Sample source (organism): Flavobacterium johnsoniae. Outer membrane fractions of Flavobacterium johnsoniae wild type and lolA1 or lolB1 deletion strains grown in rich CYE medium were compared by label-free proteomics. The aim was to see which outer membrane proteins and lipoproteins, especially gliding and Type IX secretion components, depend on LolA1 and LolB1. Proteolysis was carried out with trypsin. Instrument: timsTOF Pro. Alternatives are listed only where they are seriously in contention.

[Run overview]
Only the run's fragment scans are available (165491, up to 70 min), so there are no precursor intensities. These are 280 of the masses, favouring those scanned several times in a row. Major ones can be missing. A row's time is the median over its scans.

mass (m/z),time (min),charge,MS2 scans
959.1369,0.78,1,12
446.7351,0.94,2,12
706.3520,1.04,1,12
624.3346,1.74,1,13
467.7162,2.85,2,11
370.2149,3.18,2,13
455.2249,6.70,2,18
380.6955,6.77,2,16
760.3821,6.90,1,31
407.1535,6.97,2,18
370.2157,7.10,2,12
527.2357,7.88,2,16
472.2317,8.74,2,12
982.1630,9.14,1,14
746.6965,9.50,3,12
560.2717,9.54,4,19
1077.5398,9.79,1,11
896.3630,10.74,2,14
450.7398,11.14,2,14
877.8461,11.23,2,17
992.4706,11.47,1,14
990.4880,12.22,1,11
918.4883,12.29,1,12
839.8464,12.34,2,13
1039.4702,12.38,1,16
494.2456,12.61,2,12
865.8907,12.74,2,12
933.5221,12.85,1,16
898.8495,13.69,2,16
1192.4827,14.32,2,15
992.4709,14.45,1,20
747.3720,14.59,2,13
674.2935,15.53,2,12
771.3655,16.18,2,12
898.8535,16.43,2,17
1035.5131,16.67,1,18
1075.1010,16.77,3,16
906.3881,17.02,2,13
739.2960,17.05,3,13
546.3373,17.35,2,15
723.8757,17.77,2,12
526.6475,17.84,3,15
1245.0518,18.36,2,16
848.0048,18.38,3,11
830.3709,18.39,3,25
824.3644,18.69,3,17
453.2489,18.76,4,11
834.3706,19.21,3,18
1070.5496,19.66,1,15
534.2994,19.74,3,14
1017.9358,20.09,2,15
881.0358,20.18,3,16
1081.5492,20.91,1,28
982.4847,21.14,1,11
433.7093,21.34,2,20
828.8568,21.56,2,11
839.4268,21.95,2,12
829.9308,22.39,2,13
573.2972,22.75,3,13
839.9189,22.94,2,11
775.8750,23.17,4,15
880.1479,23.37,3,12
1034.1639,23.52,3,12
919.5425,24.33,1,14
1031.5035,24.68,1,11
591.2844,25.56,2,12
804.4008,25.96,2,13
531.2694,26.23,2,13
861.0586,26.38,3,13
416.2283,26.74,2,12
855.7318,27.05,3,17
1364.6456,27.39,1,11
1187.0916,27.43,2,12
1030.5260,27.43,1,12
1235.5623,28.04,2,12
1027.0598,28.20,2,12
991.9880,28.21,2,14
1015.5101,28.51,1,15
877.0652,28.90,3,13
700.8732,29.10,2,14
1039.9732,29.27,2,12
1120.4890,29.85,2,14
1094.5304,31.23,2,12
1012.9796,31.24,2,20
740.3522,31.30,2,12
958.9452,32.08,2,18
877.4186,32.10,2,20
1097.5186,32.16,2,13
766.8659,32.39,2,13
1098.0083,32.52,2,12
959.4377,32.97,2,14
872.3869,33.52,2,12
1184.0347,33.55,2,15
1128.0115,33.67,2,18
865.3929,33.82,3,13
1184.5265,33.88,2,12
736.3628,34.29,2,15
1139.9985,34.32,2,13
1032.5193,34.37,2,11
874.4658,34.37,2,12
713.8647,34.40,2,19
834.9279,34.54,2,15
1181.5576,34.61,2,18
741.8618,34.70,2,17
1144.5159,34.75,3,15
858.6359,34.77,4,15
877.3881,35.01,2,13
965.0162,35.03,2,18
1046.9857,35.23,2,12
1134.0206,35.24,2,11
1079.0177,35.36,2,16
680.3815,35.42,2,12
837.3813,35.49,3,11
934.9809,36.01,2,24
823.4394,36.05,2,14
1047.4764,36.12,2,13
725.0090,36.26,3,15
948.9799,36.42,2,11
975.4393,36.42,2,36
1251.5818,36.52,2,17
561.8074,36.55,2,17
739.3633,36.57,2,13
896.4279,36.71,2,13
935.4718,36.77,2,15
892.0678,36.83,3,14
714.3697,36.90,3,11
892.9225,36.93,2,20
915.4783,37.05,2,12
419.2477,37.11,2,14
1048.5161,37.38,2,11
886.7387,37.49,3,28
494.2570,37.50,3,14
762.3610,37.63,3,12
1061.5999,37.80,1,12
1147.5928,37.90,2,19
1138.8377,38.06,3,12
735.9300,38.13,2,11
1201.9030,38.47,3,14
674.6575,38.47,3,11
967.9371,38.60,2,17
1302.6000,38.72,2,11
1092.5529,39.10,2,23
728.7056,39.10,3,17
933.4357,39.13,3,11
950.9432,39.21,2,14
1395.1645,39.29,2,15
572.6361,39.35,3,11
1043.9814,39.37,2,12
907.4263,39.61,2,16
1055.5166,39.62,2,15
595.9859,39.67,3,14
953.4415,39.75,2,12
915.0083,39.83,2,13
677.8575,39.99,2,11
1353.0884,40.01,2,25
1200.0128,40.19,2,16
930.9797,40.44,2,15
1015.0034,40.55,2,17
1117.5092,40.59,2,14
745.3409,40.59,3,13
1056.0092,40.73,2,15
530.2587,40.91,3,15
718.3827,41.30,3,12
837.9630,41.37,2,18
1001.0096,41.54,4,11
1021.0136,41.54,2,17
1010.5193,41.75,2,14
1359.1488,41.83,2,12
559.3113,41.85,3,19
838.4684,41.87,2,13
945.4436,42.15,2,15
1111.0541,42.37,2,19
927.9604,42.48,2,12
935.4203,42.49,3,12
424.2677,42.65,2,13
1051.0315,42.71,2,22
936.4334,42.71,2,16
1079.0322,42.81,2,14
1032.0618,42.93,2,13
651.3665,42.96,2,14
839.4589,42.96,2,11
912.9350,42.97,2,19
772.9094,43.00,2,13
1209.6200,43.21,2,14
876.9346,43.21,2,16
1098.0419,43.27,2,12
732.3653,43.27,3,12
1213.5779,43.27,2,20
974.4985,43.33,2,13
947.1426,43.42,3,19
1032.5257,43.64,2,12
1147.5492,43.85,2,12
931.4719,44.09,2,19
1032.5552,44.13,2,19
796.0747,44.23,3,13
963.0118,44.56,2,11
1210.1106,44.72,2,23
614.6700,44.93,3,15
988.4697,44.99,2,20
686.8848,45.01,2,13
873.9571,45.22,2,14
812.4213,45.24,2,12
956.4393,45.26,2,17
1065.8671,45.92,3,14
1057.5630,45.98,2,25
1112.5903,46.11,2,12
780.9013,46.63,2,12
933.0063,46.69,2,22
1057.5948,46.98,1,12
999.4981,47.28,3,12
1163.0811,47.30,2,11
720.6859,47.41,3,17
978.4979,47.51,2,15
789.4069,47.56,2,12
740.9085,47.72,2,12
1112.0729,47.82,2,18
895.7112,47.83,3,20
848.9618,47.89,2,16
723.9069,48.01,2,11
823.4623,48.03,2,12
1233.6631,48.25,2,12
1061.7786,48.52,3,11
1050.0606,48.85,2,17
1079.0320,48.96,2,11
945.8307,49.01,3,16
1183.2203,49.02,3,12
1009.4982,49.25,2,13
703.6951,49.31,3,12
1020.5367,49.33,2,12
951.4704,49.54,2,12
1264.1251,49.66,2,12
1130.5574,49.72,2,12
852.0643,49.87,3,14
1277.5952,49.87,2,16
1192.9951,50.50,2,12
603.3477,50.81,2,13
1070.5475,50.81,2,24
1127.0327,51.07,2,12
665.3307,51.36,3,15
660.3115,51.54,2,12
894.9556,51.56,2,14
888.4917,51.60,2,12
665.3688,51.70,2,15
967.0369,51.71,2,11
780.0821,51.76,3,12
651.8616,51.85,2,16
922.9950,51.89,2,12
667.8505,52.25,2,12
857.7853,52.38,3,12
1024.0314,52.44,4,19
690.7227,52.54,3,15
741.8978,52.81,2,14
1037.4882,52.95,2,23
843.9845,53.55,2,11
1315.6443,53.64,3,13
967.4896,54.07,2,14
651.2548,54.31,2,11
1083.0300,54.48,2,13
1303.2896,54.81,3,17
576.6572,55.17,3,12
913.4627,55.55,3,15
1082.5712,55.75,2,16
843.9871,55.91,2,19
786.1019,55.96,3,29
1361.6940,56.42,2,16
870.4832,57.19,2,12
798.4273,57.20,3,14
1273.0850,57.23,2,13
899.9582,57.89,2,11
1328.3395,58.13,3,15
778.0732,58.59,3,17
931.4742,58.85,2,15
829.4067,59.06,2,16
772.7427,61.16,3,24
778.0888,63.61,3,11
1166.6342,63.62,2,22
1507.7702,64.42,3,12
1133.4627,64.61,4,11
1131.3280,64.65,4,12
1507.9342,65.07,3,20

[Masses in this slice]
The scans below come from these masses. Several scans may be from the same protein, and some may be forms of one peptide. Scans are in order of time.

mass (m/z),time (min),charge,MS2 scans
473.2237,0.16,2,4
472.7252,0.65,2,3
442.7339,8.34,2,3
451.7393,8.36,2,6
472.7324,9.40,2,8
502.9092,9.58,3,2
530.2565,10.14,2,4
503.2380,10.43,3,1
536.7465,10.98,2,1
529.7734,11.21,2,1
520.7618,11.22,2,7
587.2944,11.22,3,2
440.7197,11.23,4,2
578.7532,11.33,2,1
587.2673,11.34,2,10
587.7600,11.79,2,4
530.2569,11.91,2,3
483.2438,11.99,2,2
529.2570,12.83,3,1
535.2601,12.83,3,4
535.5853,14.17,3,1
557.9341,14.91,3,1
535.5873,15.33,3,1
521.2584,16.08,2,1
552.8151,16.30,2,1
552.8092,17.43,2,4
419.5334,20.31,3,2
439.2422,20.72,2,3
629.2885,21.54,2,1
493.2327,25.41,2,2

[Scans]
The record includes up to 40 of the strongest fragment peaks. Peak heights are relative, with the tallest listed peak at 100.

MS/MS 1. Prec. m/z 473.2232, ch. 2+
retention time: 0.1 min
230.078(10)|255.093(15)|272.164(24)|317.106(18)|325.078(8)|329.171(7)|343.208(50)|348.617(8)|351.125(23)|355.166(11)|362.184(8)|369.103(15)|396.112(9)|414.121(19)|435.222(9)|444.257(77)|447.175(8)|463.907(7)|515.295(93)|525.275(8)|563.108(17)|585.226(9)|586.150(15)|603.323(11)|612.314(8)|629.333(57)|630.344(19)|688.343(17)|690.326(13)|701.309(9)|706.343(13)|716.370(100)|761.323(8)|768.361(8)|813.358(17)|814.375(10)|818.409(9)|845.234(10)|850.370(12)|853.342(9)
Explained peaks:
ion	m/z
y3	343.208
y4	444.257
y5	515.295
y6	629.333
y7	716.370
b2	230.078
b3	317.106
y6-NH3	612.314
y8-NH3	814.375
b4-NH3	414.121
b6-H2O	585.226
Top candidate: NN[+0.9840]SNATAPR - 0.55; N[+0.9840]NSNATAPR - 0.45
Too few site-determining ions to place the modification firmly.

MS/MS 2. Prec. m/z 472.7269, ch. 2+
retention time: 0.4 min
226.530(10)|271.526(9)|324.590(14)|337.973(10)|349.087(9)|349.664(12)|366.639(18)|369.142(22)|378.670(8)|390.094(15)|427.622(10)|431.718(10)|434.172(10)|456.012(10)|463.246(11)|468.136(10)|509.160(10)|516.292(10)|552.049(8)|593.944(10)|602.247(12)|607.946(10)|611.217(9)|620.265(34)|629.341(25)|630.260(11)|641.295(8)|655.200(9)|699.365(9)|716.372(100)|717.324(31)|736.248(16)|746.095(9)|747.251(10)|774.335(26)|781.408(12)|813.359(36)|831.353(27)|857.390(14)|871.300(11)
Explained peaks:
ion	m/z
y6	629.341
y7	716.372
b6	602.247
Top candidate: NNSNATAPR - 0.90

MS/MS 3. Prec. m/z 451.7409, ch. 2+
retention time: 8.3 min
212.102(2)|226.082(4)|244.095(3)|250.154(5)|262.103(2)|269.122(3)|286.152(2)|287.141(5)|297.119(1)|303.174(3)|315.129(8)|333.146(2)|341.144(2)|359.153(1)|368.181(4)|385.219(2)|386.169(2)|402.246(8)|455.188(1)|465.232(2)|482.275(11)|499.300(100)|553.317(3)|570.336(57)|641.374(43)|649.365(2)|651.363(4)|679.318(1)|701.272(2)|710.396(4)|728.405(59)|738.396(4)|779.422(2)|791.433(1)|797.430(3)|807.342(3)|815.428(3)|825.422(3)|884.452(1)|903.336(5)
Explained peaks:
ion	m/z
y2	303.174
y3	402.246
y4	499.300
y4++	250.154
y5	570.336
y6	641.374
y7	728.405
y8	815.428
b3	262.103
b4	333.146
y2-NH3	286.152
y3-NH3	385.219
y4-NH3	482.275
y5-NH3	553.317
y7-H2O	710.396
y8-H2O	797.430
b3-H2O	244.095
b4-H2O	315.129
b5-H2O	386.169
Top candidate: SSSAAPVQR - 0.99

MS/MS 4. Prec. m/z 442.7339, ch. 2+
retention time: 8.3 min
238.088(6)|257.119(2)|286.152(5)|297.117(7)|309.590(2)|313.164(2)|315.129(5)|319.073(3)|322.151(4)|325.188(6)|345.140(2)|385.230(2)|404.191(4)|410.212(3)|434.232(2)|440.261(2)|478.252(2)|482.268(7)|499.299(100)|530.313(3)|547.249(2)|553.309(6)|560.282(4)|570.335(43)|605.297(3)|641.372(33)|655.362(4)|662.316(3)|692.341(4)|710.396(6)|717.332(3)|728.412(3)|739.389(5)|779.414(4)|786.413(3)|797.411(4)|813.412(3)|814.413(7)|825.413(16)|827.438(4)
Relative to scan 3, this peptide measures about 18.01 Da lighter. Recurring here: that scan's y4, y5 and y6. Moved by the same mass: that scan's b4 to 315.129, y7 to 710.396.
Explained peaks:
ion	m/z
y4	499.299
y5	570.335
y6	641.372
y7	710.396
b4	315.129
y2-NH3	286.152
y4-NH3	482.268
y5-NH3	553.309
y8-H2O	779.414
b4-H2O	297.117
b8-H2O	692.341
PVQ internal	325.188
Top candidate: SSS[-18.0106]AAPVQR - 0.50; SS[-18.0106]SAAPVQR - 0.35; S[-18.0106]SSAAPVQR - 0.05
Too few site-determining ions to place the modification firmly.

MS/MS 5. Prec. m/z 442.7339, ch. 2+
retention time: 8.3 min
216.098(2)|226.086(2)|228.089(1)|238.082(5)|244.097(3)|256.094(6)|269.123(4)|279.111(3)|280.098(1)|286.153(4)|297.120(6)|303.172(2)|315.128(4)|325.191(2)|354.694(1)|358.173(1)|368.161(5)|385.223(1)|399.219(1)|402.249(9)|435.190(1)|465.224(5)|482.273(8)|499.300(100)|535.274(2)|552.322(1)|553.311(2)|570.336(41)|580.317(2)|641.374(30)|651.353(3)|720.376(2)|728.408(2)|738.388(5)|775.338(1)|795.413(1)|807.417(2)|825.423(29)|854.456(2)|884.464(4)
Against scan 3, the neutral mass is about 18.01 Da lighter. Shared peaks include scan 3's y2, y3, y4, y5, y6 and y7. Shifted by that mass: scan 3's b4 to 315.128.
Explained peaks:
ion	m/z
y2	303.172
y3	402.249
y4	499.300
y5	570.336
y6	641.374
y7	728.408
y8++	399.219
b3	244.097
b4	315.128
y2-NH3	286.153
y3-NH3	385.223
y4-NH3	482.273
y5-NH3	553.311
b3-H2O	226.086
b4-H2O	297.120
b5-H2O	368.161
a3	216.098
parent	884.464
Top candidate: SS[-18.0106]SAAPVQR - 0.70; S[-18.0106]SSAAPVQR - 0.15; something else - 0.15
Too few site-determining ions to place the modification firmly.

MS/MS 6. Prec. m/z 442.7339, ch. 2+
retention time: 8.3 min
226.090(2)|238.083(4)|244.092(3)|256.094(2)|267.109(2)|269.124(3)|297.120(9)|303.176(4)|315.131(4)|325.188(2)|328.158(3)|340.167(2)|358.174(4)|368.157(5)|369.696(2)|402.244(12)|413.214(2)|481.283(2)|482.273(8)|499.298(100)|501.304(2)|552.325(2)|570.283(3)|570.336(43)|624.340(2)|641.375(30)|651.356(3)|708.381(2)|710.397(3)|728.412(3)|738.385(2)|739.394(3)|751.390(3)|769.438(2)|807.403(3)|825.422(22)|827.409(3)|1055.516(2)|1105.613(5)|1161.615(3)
Explained peaks:
ion	m/z
y2	303.176
y3	402.244
y4	499.298
y5	570.336
y6	641.375
y7	728.412
b3	244.092
b4	315.131
y4-NH3	482.273
y6-NH3	624.340
y7-H2O	710.397
b4-H2O	297.120
b5-H2O	368.157
PVQ internal	325.188
Top candidate: S[-18.0106]SSAAPVQR - 0.40; SS[-18.0106]SAAPVQR - 0.40; SSS[-18.0106]AAPVQR - 0.10
Too few site-determining ions to place the modification firmly.

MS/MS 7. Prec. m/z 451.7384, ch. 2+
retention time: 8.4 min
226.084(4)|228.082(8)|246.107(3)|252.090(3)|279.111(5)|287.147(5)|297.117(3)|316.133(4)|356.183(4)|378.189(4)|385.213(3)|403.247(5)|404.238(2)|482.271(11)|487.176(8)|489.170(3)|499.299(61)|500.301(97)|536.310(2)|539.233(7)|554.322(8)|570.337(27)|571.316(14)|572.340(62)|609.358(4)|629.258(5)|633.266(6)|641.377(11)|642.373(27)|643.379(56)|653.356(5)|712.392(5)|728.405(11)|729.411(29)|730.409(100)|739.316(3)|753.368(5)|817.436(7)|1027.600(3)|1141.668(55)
Same precursor as scan 3 and at about the same time. Recurring here: that scan's y4, y5, y6 and y7.
Explained peaks:
ion	m/z
y4	499.299
y5	570.337
y6	641.377
y7	728.405
y3-NH3	385.213
y4-NH3	482.271
Top candidate: SSSAAPVQR - 0.99

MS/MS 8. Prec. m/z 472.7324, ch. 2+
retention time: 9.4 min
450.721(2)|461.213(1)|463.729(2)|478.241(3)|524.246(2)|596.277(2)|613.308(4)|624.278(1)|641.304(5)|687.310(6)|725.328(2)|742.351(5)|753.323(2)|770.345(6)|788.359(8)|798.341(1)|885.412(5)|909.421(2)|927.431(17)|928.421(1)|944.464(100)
Explained peaks:
ion	m/z
y4	524.246
y5	687.310
y6	788.359
b4	478.241
b5	641.304
b6	770.345
b4-NH3	461.213
b5-NH3	624.278
b6-NH3	753.323
a5	613.308
a6	742.351
parent-H2O++	463.729
parent	944.464
Top candidate: RTYGYER - 0.99

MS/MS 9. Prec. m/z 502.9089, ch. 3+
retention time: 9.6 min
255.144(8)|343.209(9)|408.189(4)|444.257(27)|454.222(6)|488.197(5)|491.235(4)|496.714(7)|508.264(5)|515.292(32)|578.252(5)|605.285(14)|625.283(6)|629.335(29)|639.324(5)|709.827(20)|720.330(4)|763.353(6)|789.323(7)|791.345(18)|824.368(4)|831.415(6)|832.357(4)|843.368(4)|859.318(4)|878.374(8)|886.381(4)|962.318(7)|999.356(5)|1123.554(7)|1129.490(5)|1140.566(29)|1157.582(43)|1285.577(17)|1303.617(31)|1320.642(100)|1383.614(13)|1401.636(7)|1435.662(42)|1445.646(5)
Explained peaks:
ion	m/z
y3	343.209
y4	444.257
y5	515.292
y6	629.335
y11	1157.582
y12	1320.642
y13	1435.662
b7	791.345
b8	878.374
b9++	496.714
y2-NH3	255.144
y11-NH3	1140.566
y12-NH3	1303.617
y13-NH3++	709.827
b9-NH3++	488.197
a7	763.353
YGRN internal	491.235
Top candidate: ADYGRNNSNATAPR - 0.99

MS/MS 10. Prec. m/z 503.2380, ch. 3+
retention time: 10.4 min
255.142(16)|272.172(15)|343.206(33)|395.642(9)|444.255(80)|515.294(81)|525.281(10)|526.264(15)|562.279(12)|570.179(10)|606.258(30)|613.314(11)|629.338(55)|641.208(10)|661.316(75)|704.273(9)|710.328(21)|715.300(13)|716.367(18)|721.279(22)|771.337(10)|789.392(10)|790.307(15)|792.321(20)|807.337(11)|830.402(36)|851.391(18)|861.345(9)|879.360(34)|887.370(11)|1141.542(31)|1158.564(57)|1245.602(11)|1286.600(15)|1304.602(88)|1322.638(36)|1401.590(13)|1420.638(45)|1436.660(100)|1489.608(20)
Relative to scan 9, the neutral mass is about 0.99 Da heavier. The peaks in common include scan 9's y3, y4, y5 and y6. Shifted by that mass: that scan's b7 to 792.321, b8 to 879.360, y11 to 1158.564, y13 to 1436.660.
Explained peaks:
ion	m/z
y2	272.172
y3	343.206
y4	444.255
y5	515.294
y6	629.338
y7	716.367
y8	830.402
y11	1158.564
y12++	661.316
y13	1436.660
b7	792.321
b8	879.360
y2-NH3	255.142
y11-NH3	1141.542
y12-NH3	1304.602
b8-H2O	861.345
Top candidate: ADYGRN[+0.9840]NSNATAPR - 0.55; ADYGRNN[+0.9840]SNATAPR - 0.40
Too few site-determining ions to place the modification firmly.

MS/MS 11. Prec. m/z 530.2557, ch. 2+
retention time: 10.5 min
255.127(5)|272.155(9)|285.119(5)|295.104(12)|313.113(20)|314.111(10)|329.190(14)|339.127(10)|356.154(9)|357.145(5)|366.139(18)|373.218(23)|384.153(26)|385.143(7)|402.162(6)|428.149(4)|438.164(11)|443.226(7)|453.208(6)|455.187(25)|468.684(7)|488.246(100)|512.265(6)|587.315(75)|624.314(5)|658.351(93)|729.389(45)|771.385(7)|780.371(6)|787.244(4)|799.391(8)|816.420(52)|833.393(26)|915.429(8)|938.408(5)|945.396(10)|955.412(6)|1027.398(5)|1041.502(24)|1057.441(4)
Explained peaks:
ion	m/z
y3	373.218
y4	488.246
y5	587.315
y6	658.351
y7	729.389
y8	816.420
b4	402.162
y8-NH3	799.391
b3-H2O	313.113
b4-H2O	384.153
b5-H2O	455.187
Top candidate: ENSAAVN[+0.9840]TPR - 0.99

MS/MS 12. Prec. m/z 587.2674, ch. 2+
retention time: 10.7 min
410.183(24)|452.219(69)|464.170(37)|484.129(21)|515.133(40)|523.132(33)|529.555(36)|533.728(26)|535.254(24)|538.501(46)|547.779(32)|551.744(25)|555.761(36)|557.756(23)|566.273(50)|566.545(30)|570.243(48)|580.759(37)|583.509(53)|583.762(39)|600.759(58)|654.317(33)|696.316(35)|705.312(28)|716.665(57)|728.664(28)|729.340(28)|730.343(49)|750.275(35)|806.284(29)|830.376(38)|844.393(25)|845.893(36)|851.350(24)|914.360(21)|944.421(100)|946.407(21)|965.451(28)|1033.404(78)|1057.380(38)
Explained peaks:
ion	m/z
y3	452.219
y4	566.273
y5	729.340
y6	830.376
y7	944.421
Top candidate: TQNTYNYNR - 0.99

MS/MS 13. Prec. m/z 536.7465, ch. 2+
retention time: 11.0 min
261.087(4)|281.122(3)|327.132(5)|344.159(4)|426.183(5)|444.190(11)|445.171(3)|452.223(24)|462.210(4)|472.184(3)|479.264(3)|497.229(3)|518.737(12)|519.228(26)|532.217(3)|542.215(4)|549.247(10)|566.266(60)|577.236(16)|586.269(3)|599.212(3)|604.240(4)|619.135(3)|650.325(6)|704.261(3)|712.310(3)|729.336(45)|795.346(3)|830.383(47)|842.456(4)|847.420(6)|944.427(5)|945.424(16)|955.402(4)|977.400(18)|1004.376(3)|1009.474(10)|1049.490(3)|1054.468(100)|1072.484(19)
Compared with scan 12, the neutral mass is about 101.04 Da lighter. Recurring here: scan 12's y3, y4, y5, y6 and y7.
Explained peaks:
ion	m/z
y3	452.223
y4	566.266
y5	729.336
y6	830.383
y7	944.427
b3	344.159
y4-NH3	549.247
y5-NH3	712.310
b3-NH3	327.132
b5-NH3	604.240
parent	1072.484
Top candidate: QNTYNYNR - 0.99

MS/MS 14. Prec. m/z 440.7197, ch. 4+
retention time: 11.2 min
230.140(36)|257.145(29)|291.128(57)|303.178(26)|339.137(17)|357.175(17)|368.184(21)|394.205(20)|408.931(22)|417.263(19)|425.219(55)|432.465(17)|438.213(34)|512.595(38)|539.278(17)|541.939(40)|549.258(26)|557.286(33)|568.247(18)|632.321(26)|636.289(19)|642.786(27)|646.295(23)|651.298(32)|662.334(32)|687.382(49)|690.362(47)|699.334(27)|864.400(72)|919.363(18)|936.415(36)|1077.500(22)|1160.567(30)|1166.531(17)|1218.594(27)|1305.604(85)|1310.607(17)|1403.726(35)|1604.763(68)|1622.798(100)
Explained peaks:
ion	m/z
y3++	230.140
y5	687.382
y12+++	512.595
y13	1622.798
b3	339.137
b4	438.213
b11++	651.298
y4-NH3	557.286
y9-NH3	1218.594
y10-NH3	1305.604
y11-H2O	1403.726
y13-H2O	1604.763
b11-NH3++	642.786
LDQ internal	357.175
Top candidate: HSNVSNRYDLDQRR - 0.90

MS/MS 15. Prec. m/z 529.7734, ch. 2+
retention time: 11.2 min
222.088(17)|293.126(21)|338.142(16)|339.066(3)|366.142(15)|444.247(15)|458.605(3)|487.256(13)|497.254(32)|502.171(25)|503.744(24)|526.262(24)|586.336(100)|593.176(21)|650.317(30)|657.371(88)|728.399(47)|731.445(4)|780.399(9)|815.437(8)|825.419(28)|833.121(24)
Against scan 11, this peptide measures about 0.96 Da lighter. Moved by the same mass: that scan's y5 to 586.336, y6 to 657.371, y8 to 815.437.
Explained peaks:
ion	m/z
y4	487.256
y5	586.336
y6	657.371
y7	728.399
y8	815.437
Top candidate: ENSAAVNTPR - 0.90

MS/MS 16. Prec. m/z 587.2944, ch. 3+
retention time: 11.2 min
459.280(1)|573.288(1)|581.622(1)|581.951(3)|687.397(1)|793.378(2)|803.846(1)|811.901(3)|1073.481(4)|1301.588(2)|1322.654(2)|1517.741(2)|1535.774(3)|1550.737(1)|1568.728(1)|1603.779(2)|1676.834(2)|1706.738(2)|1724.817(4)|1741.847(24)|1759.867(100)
Explained peaks:
ion	m/z
y3	459.280
y5	687.397
y10	1322.654
y12	1535.774
y13++	811.901
b9	1073.481
b11	1301.588
b13++	793.378
y12-H2O	1517.741
b13-NH3	1568.728
parent-NH3+++	581.622
parent	1759.867
Top candidate: HSNVSNRYDLDQRR - 0.90

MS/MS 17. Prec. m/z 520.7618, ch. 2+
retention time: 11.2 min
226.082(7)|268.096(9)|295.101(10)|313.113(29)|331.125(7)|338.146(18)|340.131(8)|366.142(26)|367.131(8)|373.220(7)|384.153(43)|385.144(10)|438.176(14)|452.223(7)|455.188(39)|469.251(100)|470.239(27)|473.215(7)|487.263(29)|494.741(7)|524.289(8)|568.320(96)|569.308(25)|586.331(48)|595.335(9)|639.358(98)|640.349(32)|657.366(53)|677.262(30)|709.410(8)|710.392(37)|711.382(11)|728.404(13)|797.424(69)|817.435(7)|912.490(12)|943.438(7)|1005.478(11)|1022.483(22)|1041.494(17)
Relative to scan 15, the neutral mass is about 18.02 Da lighter. Shared peaks include scan 15's y4, y5, y6 and y7. Shifted by that mass: scan 15's y8 to 797.424.
Explained peaks:
ion	m/z
y3	373.220
y4	487.263
y5	586.331
y6	657.366
y7	728.404
y8	797.424
b3	313.113
b4	384.153
b5	455.188
y4-H2O	469.251
y4-NH3	470.239
y5-H2O	568.320
y5-NH3	569.308
y6-H2O	639.358
y6-NH3	640.349
y7-H2O	710.392
y7-NH3	711.382
b2-H2O	226.082
b3-H2O	295.101
b4-H2O	366.142
Top candidate: ENS[-18.0106]AAVNTPR - 0.70; ENSAAVNT[-18.0106]PR - 0.10; something else - 0.20
Too few site-determining ions to place the modification firmly.

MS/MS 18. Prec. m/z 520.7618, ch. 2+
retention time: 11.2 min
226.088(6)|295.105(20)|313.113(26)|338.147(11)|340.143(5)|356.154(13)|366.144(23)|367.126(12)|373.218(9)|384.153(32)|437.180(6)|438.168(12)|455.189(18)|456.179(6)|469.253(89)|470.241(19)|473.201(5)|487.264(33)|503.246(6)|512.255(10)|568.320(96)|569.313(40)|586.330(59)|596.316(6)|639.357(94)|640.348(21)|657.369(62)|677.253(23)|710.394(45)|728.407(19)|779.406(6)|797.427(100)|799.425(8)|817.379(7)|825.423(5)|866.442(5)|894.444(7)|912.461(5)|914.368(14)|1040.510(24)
Compared with scan 15, this peptide measures about 18.02 Da lighter. Shared peaks include scan 15's y4, y5, y6 and y7. Shifted by that mass: scan 15's y8 to 797.427.
Explained peaks:
ion	m/z
y3	373.218
y4	487.264
y5	586.330
y6	657.369
y7	728.407
y8	797.427
b3	313.113
b4	384.153
b5	455.189
y4-H2O	469.253
y4-NH3	470.241
y5-H2O	568.320
y5-NH3	569.313
y6-H2O	639.357
y6-NH3	640.348
y7-H2O	710.394
y8-H2O	779.406
y9-NH3	894.444
b3-H2O	295.105
b4-H2O	366.144
b4-NH3	367.126
b5-H2O	437.180
b5-NH3	438.168
a4	356.154
parent-NH3++	512.255
parent	1040.510
Top candidate: ENS[-18.0106]AAVNTPR - 0.90

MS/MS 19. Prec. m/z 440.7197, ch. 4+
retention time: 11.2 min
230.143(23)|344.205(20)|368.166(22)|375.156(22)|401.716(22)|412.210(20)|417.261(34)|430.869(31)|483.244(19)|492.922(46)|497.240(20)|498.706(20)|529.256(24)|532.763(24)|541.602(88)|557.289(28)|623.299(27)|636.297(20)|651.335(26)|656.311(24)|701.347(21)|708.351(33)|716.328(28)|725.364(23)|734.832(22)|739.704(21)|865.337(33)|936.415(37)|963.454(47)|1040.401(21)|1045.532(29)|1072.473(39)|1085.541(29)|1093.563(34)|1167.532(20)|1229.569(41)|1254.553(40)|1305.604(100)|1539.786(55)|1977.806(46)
Explained peaks:
ion	m/z
y3++	230.143
y5++	344.205
y6++	401.716
y7++	483.244
y13+++	541.602
b13+++	529.256
y4-NH3	557.289
y10-NH3	1305.604
Top candidate: HSNVSNRYDLDQRR - 0.90

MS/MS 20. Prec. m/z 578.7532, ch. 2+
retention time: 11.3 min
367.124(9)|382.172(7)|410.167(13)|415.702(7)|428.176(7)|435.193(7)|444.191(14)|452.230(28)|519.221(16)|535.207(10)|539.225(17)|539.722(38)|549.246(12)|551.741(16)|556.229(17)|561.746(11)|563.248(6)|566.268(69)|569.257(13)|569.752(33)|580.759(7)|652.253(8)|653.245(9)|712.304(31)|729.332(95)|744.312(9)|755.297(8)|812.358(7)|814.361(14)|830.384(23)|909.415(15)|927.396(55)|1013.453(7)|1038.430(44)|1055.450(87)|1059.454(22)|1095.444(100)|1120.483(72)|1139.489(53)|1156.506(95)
Relative to scan 12, the neutral mass is about 17.03 Da lighter. Shared peaks include scan 12's y3, y4, y5 and y6. Moved by the same mass: scan 12's y7 to 927.396.
Explained peaks:
ion	m/z
y3	452.230
y4	566.268
y5	729.332
y6	830.384
y7	927.396
y8	1055.450
b4	428.176
y3-NH3	435.193
y4-NH3	549.246
y5-NH3	712.304
y6-H2O	812.358
y8-NH3	1038.430
y8-H2O++	519.221
b4-H2O	410.167
parent-H2O++	569.752
parent	1156.506
Top candidate: TQN[-17.0265]TYNYNR - 0.70; something else - 0.30

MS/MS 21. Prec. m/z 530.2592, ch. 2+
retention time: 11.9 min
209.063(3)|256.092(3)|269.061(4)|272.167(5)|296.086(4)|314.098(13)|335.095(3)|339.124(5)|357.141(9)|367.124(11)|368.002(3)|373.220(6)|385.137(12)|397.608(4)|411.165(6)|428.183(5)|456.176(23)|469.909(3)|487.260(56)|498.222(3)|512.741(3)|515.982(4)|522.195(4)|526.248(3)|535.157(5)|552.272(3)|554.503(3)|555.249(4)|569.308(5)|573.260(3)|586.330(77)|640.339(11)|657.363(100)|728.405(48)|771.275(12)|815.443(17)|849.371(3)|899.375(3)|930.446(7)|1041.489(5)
Against scan 15, this peptide measures about 0.97 Da heavier. Shared peaks include that scan's y4, y5, y6, y7 and y8.
Explained peaks:
ion	m/z
y2	272.167
y3	373.220
y4	487.260
y5	586.330
y6	657.363
y7	728.405
y8	815.443
y9	930.446
b6	573.260
y5-NH3	569.308
y6-NH3	640.339
b3-H2O	314.098
b4-H2O	385.137
b5-H2O	456.176
b6-H2O	555.249
Top candidate: EN[+0.9840]SAAVNTPR - 0.98

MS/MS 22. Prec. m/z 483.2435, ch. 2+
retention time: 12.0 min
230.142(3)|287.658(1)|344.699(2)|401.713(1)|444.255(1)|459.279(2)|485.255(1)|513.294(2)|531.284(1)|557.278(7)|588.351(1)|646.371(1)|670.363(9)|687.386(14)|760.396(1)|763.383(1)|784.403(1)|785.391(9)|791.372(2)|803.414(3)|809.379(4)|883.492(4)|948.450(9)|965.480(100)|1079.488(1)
Explained peaks:
ion	m/z
y3	459.279
y4++	287.658
y5	687.386
y6++	401.713
b6	791.372
y4-NH3	557.278
y5-NH3	670.363
y6-H2O	784.403
y6-NH3	785.391
parent	965.480
Top candidate: YDLDQRR - 0.99

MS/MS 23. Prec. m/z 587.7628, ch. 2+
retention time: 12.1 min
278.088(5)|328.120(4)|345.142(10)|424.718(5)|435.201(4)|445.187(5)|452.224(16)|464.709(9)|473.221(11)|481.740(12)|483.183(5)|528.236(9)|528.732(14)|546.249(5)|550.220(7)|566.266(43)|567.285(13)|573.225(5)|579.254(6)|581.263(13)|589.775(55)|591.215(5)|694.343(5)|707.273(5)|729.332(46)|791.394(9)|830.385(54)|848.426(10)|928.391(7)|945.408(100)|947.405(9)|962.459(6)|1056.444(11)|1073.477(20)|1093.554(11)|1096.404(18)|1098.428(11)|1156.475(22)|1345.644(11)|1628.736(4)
Against scan 12, the neutral mass is about 0.99 Da heavier. Recurring here: that scan's y3, y4, y5 and y6. Moved by the same mass: scan 12's y7 to 945.408.
Explained peaks:
ion	m/z
y3	452.224
y4	566.266
y5	729.332
y6	830.385
y7	945.408
y8	1073.477
b3	345.142
y3-NH3	435.201
y7-NH3	928.391
y8-NH3	1056.444
y8-H2O++	528.236
y8-NH3++	528.732
b3-NH3	328.120
parent-NH3++	579.254
Top candidate: TQN[+0.9840]TYNYNR - 0.99

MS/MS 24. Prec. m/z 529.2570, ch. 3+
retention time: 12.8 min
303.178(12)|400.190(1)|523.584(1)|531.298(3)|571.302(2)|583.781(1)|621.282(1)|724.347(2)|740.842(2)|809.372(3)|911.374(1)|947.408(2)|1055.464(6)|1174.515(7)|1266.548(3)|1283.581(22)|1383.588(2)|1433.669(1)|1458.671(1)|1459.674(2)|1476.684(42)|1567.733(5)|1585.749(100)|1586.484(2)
Explained peaks:
ion	m/z
y2	303.178
y4	531.298
y6	809.372
y9++	583.781
b6	621.282
b9	1055.464
b11	1283.581
y3-H2O	400.190
b11-NH3	1266.548
parent-NH3+++	523.584
parent	1585.749
Top candidate: HS[-18.0106]NVSNRYDLDQR - 0.35; something else - 0.65

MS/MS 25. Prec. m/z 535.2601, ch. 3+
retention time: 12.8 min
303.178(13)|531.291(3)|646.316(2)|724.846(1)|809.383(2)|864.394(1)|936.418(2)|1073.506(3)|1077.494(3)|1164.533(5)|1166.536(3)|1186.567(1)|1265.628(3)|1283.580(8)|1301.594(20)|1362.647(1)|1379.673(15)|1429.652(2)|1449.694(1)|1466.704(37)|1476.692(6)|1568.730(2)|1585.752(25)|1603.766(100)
Against scan 16, the neutral mass is about 156.10 Da lighter. Recurring here: scan 16's b11. Shifted by that mass: that scan's y3 to 303.178 (y2 here), y5 to 531.291 (y4 here), y12 to 1379.673 (y11 here).
Explained peaks:
ion	m/z
y2	303.178
y4	531.291
y5	646.316
y6	809.383
y10	1265.628
y11	1379.673
y12	1466.704
b10	1186.567
b11	1301.594
b12	1429.652
y11-NH3	1362.647
y12-H2O++	724.846
b11-H2O	1283.580
parent	1603.766
Top candidate: HSNVSNRYDLDQR - 0.99

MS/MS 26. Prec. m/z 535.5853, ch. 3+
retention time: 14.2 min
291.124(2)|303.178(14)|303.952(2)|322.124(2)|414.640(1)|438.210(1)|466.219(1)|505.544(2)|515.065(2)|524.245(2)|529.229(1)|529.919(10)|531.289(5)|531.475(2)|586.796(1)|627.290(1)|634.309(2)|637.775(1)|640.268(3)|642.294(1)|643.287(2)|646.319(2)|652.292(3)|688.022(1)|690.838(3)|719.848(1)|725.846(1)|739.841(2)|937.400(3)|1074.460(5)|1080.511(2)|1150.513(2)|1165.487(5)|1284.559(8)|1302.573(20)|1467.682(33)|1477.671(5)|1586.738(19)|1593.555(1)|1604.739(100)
Compared with scan 25, this peptide measures about 0.98 Da heavier. Shared peaks include that scan's y2, y4 and y5. Moved by the same mass: scan 25's b11 to 1302.573, y12 to 1467.682.
Explained peaks:
ion	m/z
y2	303.178
y4	531.289
y5	646.319
y8	1080.511
y12	1467.682
b4	438.210
b6	640.268
b9	1074.460
b11	1302.573
y9-NH3	1150.513
b11-H2O	1284.559
parent	1604.739
Top candidate: HSNVSN[+0.9840]RYDLDQR - 0.98

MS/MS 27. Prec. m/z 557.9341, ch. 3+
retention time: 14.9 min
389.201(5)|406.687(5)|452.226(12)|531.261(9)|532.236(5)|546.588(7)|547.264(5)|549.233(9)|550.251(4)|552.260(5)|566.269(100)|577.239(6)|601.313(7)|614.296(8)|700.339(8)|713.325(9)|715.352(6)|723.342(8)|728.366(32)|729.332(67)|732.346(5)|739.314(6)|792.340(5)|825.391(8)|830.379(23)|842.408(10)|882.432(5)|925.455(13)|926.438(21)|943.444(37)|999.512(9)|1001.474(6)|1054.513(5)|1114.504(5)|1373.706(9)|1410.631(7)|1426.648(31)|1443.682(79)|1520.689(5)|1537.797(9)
Relative to scan 12, this peptide measures about 498.26 Da heavier. Recurring here: that scan's y3, y4, y5 and y6.
Explained peaks:
ion	m/z
y3	452.226
y4	566.269
y5	729.332
y6	830.379
y11	1443.682
b6	728.366
b7	842.408
b8	943.444
y4-NH3	549.233
y6-H2O++	406.687
y11-NH3	1426.648
y11-H2O++	713.325
b7-NH3	825.391
b8-H2O	925.455
b8-NH3	926.438
parent-NH3+++	552.260
Top candidate: DLNRTQNTYNYNR - 0.99

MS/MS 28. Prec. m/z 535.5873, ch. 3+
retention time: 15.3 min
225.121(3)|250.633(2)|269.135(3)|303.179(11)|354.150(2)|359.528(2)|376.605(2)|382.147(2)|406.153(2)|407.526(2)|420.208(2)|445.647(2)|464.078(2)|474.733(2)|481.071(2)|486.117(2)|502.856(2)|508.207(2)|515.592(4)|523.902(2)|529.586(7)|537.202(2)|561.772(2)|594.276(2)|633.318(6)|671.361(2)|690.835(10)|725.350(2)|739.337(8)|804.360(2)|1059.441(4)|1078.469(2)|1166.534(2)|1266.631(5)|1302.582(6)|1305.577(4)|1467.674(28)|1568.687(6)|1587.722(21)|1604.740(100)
The same precursor as scan 26. A modification may sit on another residue here, which would move the fragments between the two sites. The peaks in common include scan 26's b11, y2 and y12.
Explained peaks:
ion	m/z
y2	303.179
y9	1166.534
y10++	633.318
y11++	690.835
y12	1467.674
b10++	594.276
b11	1302.582
y7-NH3++	474.733
y12-H2O++	725.350
b5-H2O	508.207
parent-H2O+++	529.586
parent	1604.740
Top candidate: HSN[+0.9840]VSNRYDLDQR - 0.85; HSNVSN[+0.9840]RYDLDQR - 0.10
Too few site-determining ions to place the modification firmly.

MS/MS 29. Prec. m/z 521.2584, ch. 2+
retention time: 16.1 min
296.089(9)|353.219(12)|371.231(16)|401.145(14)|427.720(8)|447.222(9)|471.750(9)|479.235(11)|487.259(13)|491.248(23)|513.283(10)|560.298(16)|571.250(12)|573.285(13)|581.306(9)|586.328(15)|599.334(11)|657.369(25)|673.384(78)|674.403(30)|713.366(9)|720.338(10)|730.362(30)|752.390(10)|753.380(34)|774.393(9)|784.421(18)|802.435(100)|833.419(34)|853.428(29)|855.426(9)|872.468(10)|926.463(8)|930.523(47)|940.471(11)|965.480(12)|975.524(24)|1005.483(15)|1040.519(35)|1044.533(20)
Explained peaks:
ion	m/z
y4	487.259
y5	586.328
y6	657.369
b3-H2O	296.089
Top candidate: EN[-17.0265]SAAVNTPR - 0.40; TSTEEYIAK - 0.15; something else - 0.45
The fragments do not clearly separate these candidates.

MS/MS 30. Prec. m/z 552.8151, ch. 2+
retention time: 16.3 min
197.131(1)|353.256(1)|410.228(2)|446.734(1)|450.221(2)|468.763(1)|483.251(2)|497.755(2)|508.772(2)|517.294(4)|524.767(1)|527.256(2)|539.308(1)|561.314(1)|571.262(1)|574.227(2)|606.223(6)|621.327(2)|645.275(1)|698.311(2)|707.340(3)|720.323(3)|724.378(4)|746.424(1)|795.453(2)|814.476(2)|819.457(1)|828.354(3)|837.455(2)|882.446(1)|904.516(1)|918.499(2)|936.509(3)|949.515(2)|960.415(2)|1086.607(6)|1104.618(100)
Explained peaks:
ion	m/z
y4	561.314
y5	724.378
y6	837.455
y7	936.509
y7++	468.763
y8++	517.294
y5-NH3	707.340
y6-H2O	819.457
y6-H2O++	410.228
y7-H2O	918.499
y8-NH3++	508.772
parent	1104.618
Top candidate: APVIYETRR - 0.90

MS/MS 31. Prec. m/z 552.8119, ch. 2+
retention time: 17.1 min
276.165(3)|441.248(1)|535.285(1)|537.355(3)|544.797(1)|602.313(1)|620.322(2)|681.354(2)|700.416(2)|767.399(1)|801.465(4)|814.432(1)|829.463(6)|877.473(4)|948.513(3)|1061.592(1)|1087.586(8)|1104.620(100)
Explained peaks:
ion	m/z
y2	276.165
y5	681.354
y7	877.473
y8	948.513
b5	537.355
b6	700.416
b7	829.463
a7	801.465
parent	1104.620
Top candidate: RAPVIYETR - 0.99

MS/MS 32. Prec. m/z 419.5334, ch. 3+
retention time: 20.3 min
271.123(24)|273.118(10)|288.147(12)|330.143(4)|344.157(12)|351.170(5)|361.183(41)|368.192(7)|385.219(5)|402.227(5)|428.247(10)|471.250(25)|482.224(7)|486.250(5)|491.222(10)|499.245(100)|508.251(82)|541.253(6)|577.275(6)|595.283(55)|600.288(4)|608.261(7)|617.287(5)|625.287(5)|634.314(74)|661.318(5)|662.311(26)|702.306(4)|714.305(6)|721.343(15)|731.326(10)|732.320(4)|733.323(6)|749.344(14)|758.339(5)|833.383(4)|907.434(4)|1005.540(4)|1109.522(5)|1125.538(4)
Explained peaks:
ion	m/z
y3	361.183
y4	508.251
y5	595.283
y6	758.339
y9	1125.538
b2	288.147
b4	499.245
b5	662.311
b6	749.344
y2-NH3	273.118
y3-NH3	344.157
y4-NH3	491.222
y5-H2O	577.275
b2-NH3	271.123
b4-NH3	482.224
b6-H2O	731.326
b6-NH3	732.320
a4	471.250
a5	634.314
a6	721.343
Top candidate: MRPNYSFADR - 0.99

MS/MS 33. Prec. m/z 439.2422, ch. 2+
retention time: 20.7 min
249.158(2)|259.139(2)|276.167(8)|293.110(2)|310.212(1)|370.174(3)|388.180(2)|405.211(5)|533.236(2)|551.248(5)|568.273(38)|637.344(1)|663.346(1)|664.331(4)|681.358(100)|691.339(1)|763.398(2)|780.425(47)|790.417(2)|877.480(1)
Relative to scan 31, this peptide measures about 227.14 Da lighter. Shared peaks include that scan's y2 and y5. Shifted by that mass: scan 31's b5 to 310.212 (b3 here).
Explained peaks:
ion	m/z
y2	276.167
y3	405.211
y4	568.273
y5	681.358
y6	780.425
b3	310.212
y2-NH3	259.139
y3-NH3	388.180
y4-NH3	551.248
y5-H2O	663.346
y5-NH3	664.331
y6-NH3	763.398
parent	877.480
Top candidate: PVIYETR - 0.99

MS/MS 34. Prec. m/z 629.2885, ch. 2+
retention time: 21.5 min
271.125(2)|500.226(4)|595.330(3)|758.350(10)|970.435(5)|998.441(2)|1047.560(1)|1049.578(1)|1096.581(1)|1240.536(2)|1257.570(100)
Explained peaks:
ion	m/z
y6	758.350
y8	970.435
b4	500.226
b2-NH3	271.125
parent	1257.570
Top candidate: MRPN[+0.9840]YSFADR - 0.60; something else - 0.40

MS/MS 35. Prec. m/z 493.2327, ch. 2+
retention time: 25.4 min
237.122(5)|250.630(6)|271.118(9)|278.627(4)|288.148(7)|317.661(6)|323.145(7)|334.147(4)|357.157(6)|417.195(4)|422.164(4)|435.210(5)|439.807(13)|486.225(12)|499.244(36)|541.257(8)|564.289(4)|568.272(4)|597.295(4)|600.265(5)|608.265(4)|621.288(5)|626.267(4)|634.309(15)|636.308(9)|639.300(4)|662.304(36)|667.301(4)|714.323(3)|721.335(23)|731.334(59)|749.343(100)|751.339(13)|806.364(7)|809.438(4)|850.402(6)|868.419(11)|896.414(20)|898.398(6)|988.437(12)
Relative to scan 32, the neutral mass is about 271.13 Da lighter. The peaks in common include scan 32's b2, b4, b5 and b6. Shifted by that mass: scan 32's y4 to 237.122 (y2 here).
Explained peaks:
ion	m/z
y2	237.122
b2	288.148
b4	499.244
b5	662.304
b6	749.343
b7	896.414
b2-NH3	271.118
b5-NH3++	323.145
b6-H2O	731.334
a5	634.309
Top candidate: MRPNYSFA - 0.98

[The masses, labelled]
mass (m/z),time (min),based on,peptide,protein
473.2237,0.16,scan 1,NN[+0.9840]SNATAPR (site uncertain),Hypothetical lipoprotein (A5FAI4)
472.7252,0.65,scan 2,NNSNATAPR,Hypothetical lipoprotein (A5FAI4)
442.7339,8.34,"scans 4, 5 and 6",SS[-18.0106]SAAPVQR (site uncertain),Hypothetical lipoprotein (A5FAI4)
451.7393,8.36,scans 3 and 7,SSSAAPVQR,Hypothetical lipoprotein (A5FAI4)
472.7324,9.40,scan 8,RTYGYER,Hypothetical lipoprotein (A5FAI4)
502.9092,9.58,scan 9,ADYGRNNSNATAPR,Hypothetical lipoprotein (A5FAI4)
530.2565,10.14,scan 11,ENSAAVN[+0.9840]TPR,Hypothetical lipoprotein (A5FAI4)
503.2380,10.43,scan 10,ADYGRN[+0.9840]NSNATAPR (site uncertain),Hypothetical lipoprotein (A5FAI4)
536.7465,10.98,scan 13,QNTYNYNR,Hypothetical lipoprotein (A5FAI4)
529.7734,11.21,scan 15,ENSAAVNTPR,Hypothetical lipoprotein (A5FAI4)
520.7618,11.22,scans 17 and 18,ENS[-18.0106]AAVNTPR,Hypothetical lipoprotein (A5FAI4)
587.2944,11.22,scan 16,HSNVSNRYDLDQRR,Hypothetical lipoprotein (A5FAI4)
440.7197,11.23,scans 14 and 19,HSNVSNRYDLDQRR,Hypothetical lipoprotein (A5FAI4)
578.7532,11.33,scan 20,TQN[-17.0265]TYNYNR (uncertain),"Hypothetical lipoprotein (A5FAI4), if the peptide is right"
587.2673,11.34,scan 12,TQNTYNYNR,Hypothetical lipoprotein (A5FAI4)
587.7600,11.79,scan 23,TQN[+0.9840]TYNYNR,Hypothetical lipoprotein (A5FAI4)
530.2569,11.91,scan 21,EN[+0.9840]SAAVNTPR,Hypothetical lipoprotein (A5FAI4)
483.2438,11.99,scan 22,YDLDQRR,Hypothetical lipoprotein (A5FAI4)
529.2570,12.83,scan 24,HS[-18.0106]NVSNRYDLDQR (only a guess),"Hypothetical lipoprotein (A5FAI4), if the peptide is right"
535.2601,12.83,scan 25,HSNVSNRYDLDQR,Hypothetical lipoprotein (A5FAI4)
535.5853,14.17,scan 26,HSNVSN[+0.9840]RYDLDQR,Hypothetical lipoprotein (A5FAI4)
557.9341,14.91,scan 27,DLNRTQNTYNYNR,Hypothetical lipoprotein (A5FAI4)
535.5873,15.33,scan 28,HSN[+0.9840]VSNRYDLDQR (site uncertain),Hypothetical lipoprotein (A5FAI4)
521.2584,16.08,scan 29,EN[-17.0265]SAAVNTPR (only a guess),"Hypothetical lipoprotein (A5FAI4), if the peptide is right"
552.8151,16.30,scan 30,APVIYETRR,Hypothetical lipoprotein (A5FAI4)
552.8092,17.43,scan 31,RAPVIYETR,Hypothetical lipoprotein (A5FAI4)
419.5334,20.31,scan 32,MRPNYSFADR,Hypothetical lipoprotein (A5FAI4)
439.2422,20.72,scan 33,PVIYETR,Hypothetical lipoprotein (A5FAI4)
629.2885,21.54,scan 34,MRPN[+0.9840]YSFADR (uncertain),"Hypothetical lipoprotein (A5FAI4), if the peptide is right"
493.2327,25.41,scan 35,MRPNYSFA,Hypothetical lipoprotein (A5FAI4)

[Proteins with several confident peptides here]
- Scans 1, 2, 3, 4, 5, 6, 7, 8, 9, 10, 11, 12, 13, 14, 15, 16, 18, 19, 21, 22, 23, 25, 26, 27, 28, 30, 31, 32, 33 and 35: 16 peptides of Hypothetical lipoprotein (Fjoh_4779, A5FAI4). These scans cover residues 207-246, 251-263, 297-306, 313-326 and 358-366 of its 425 residues. Scans 17, 20, 24, 29 and 34 may belong here too.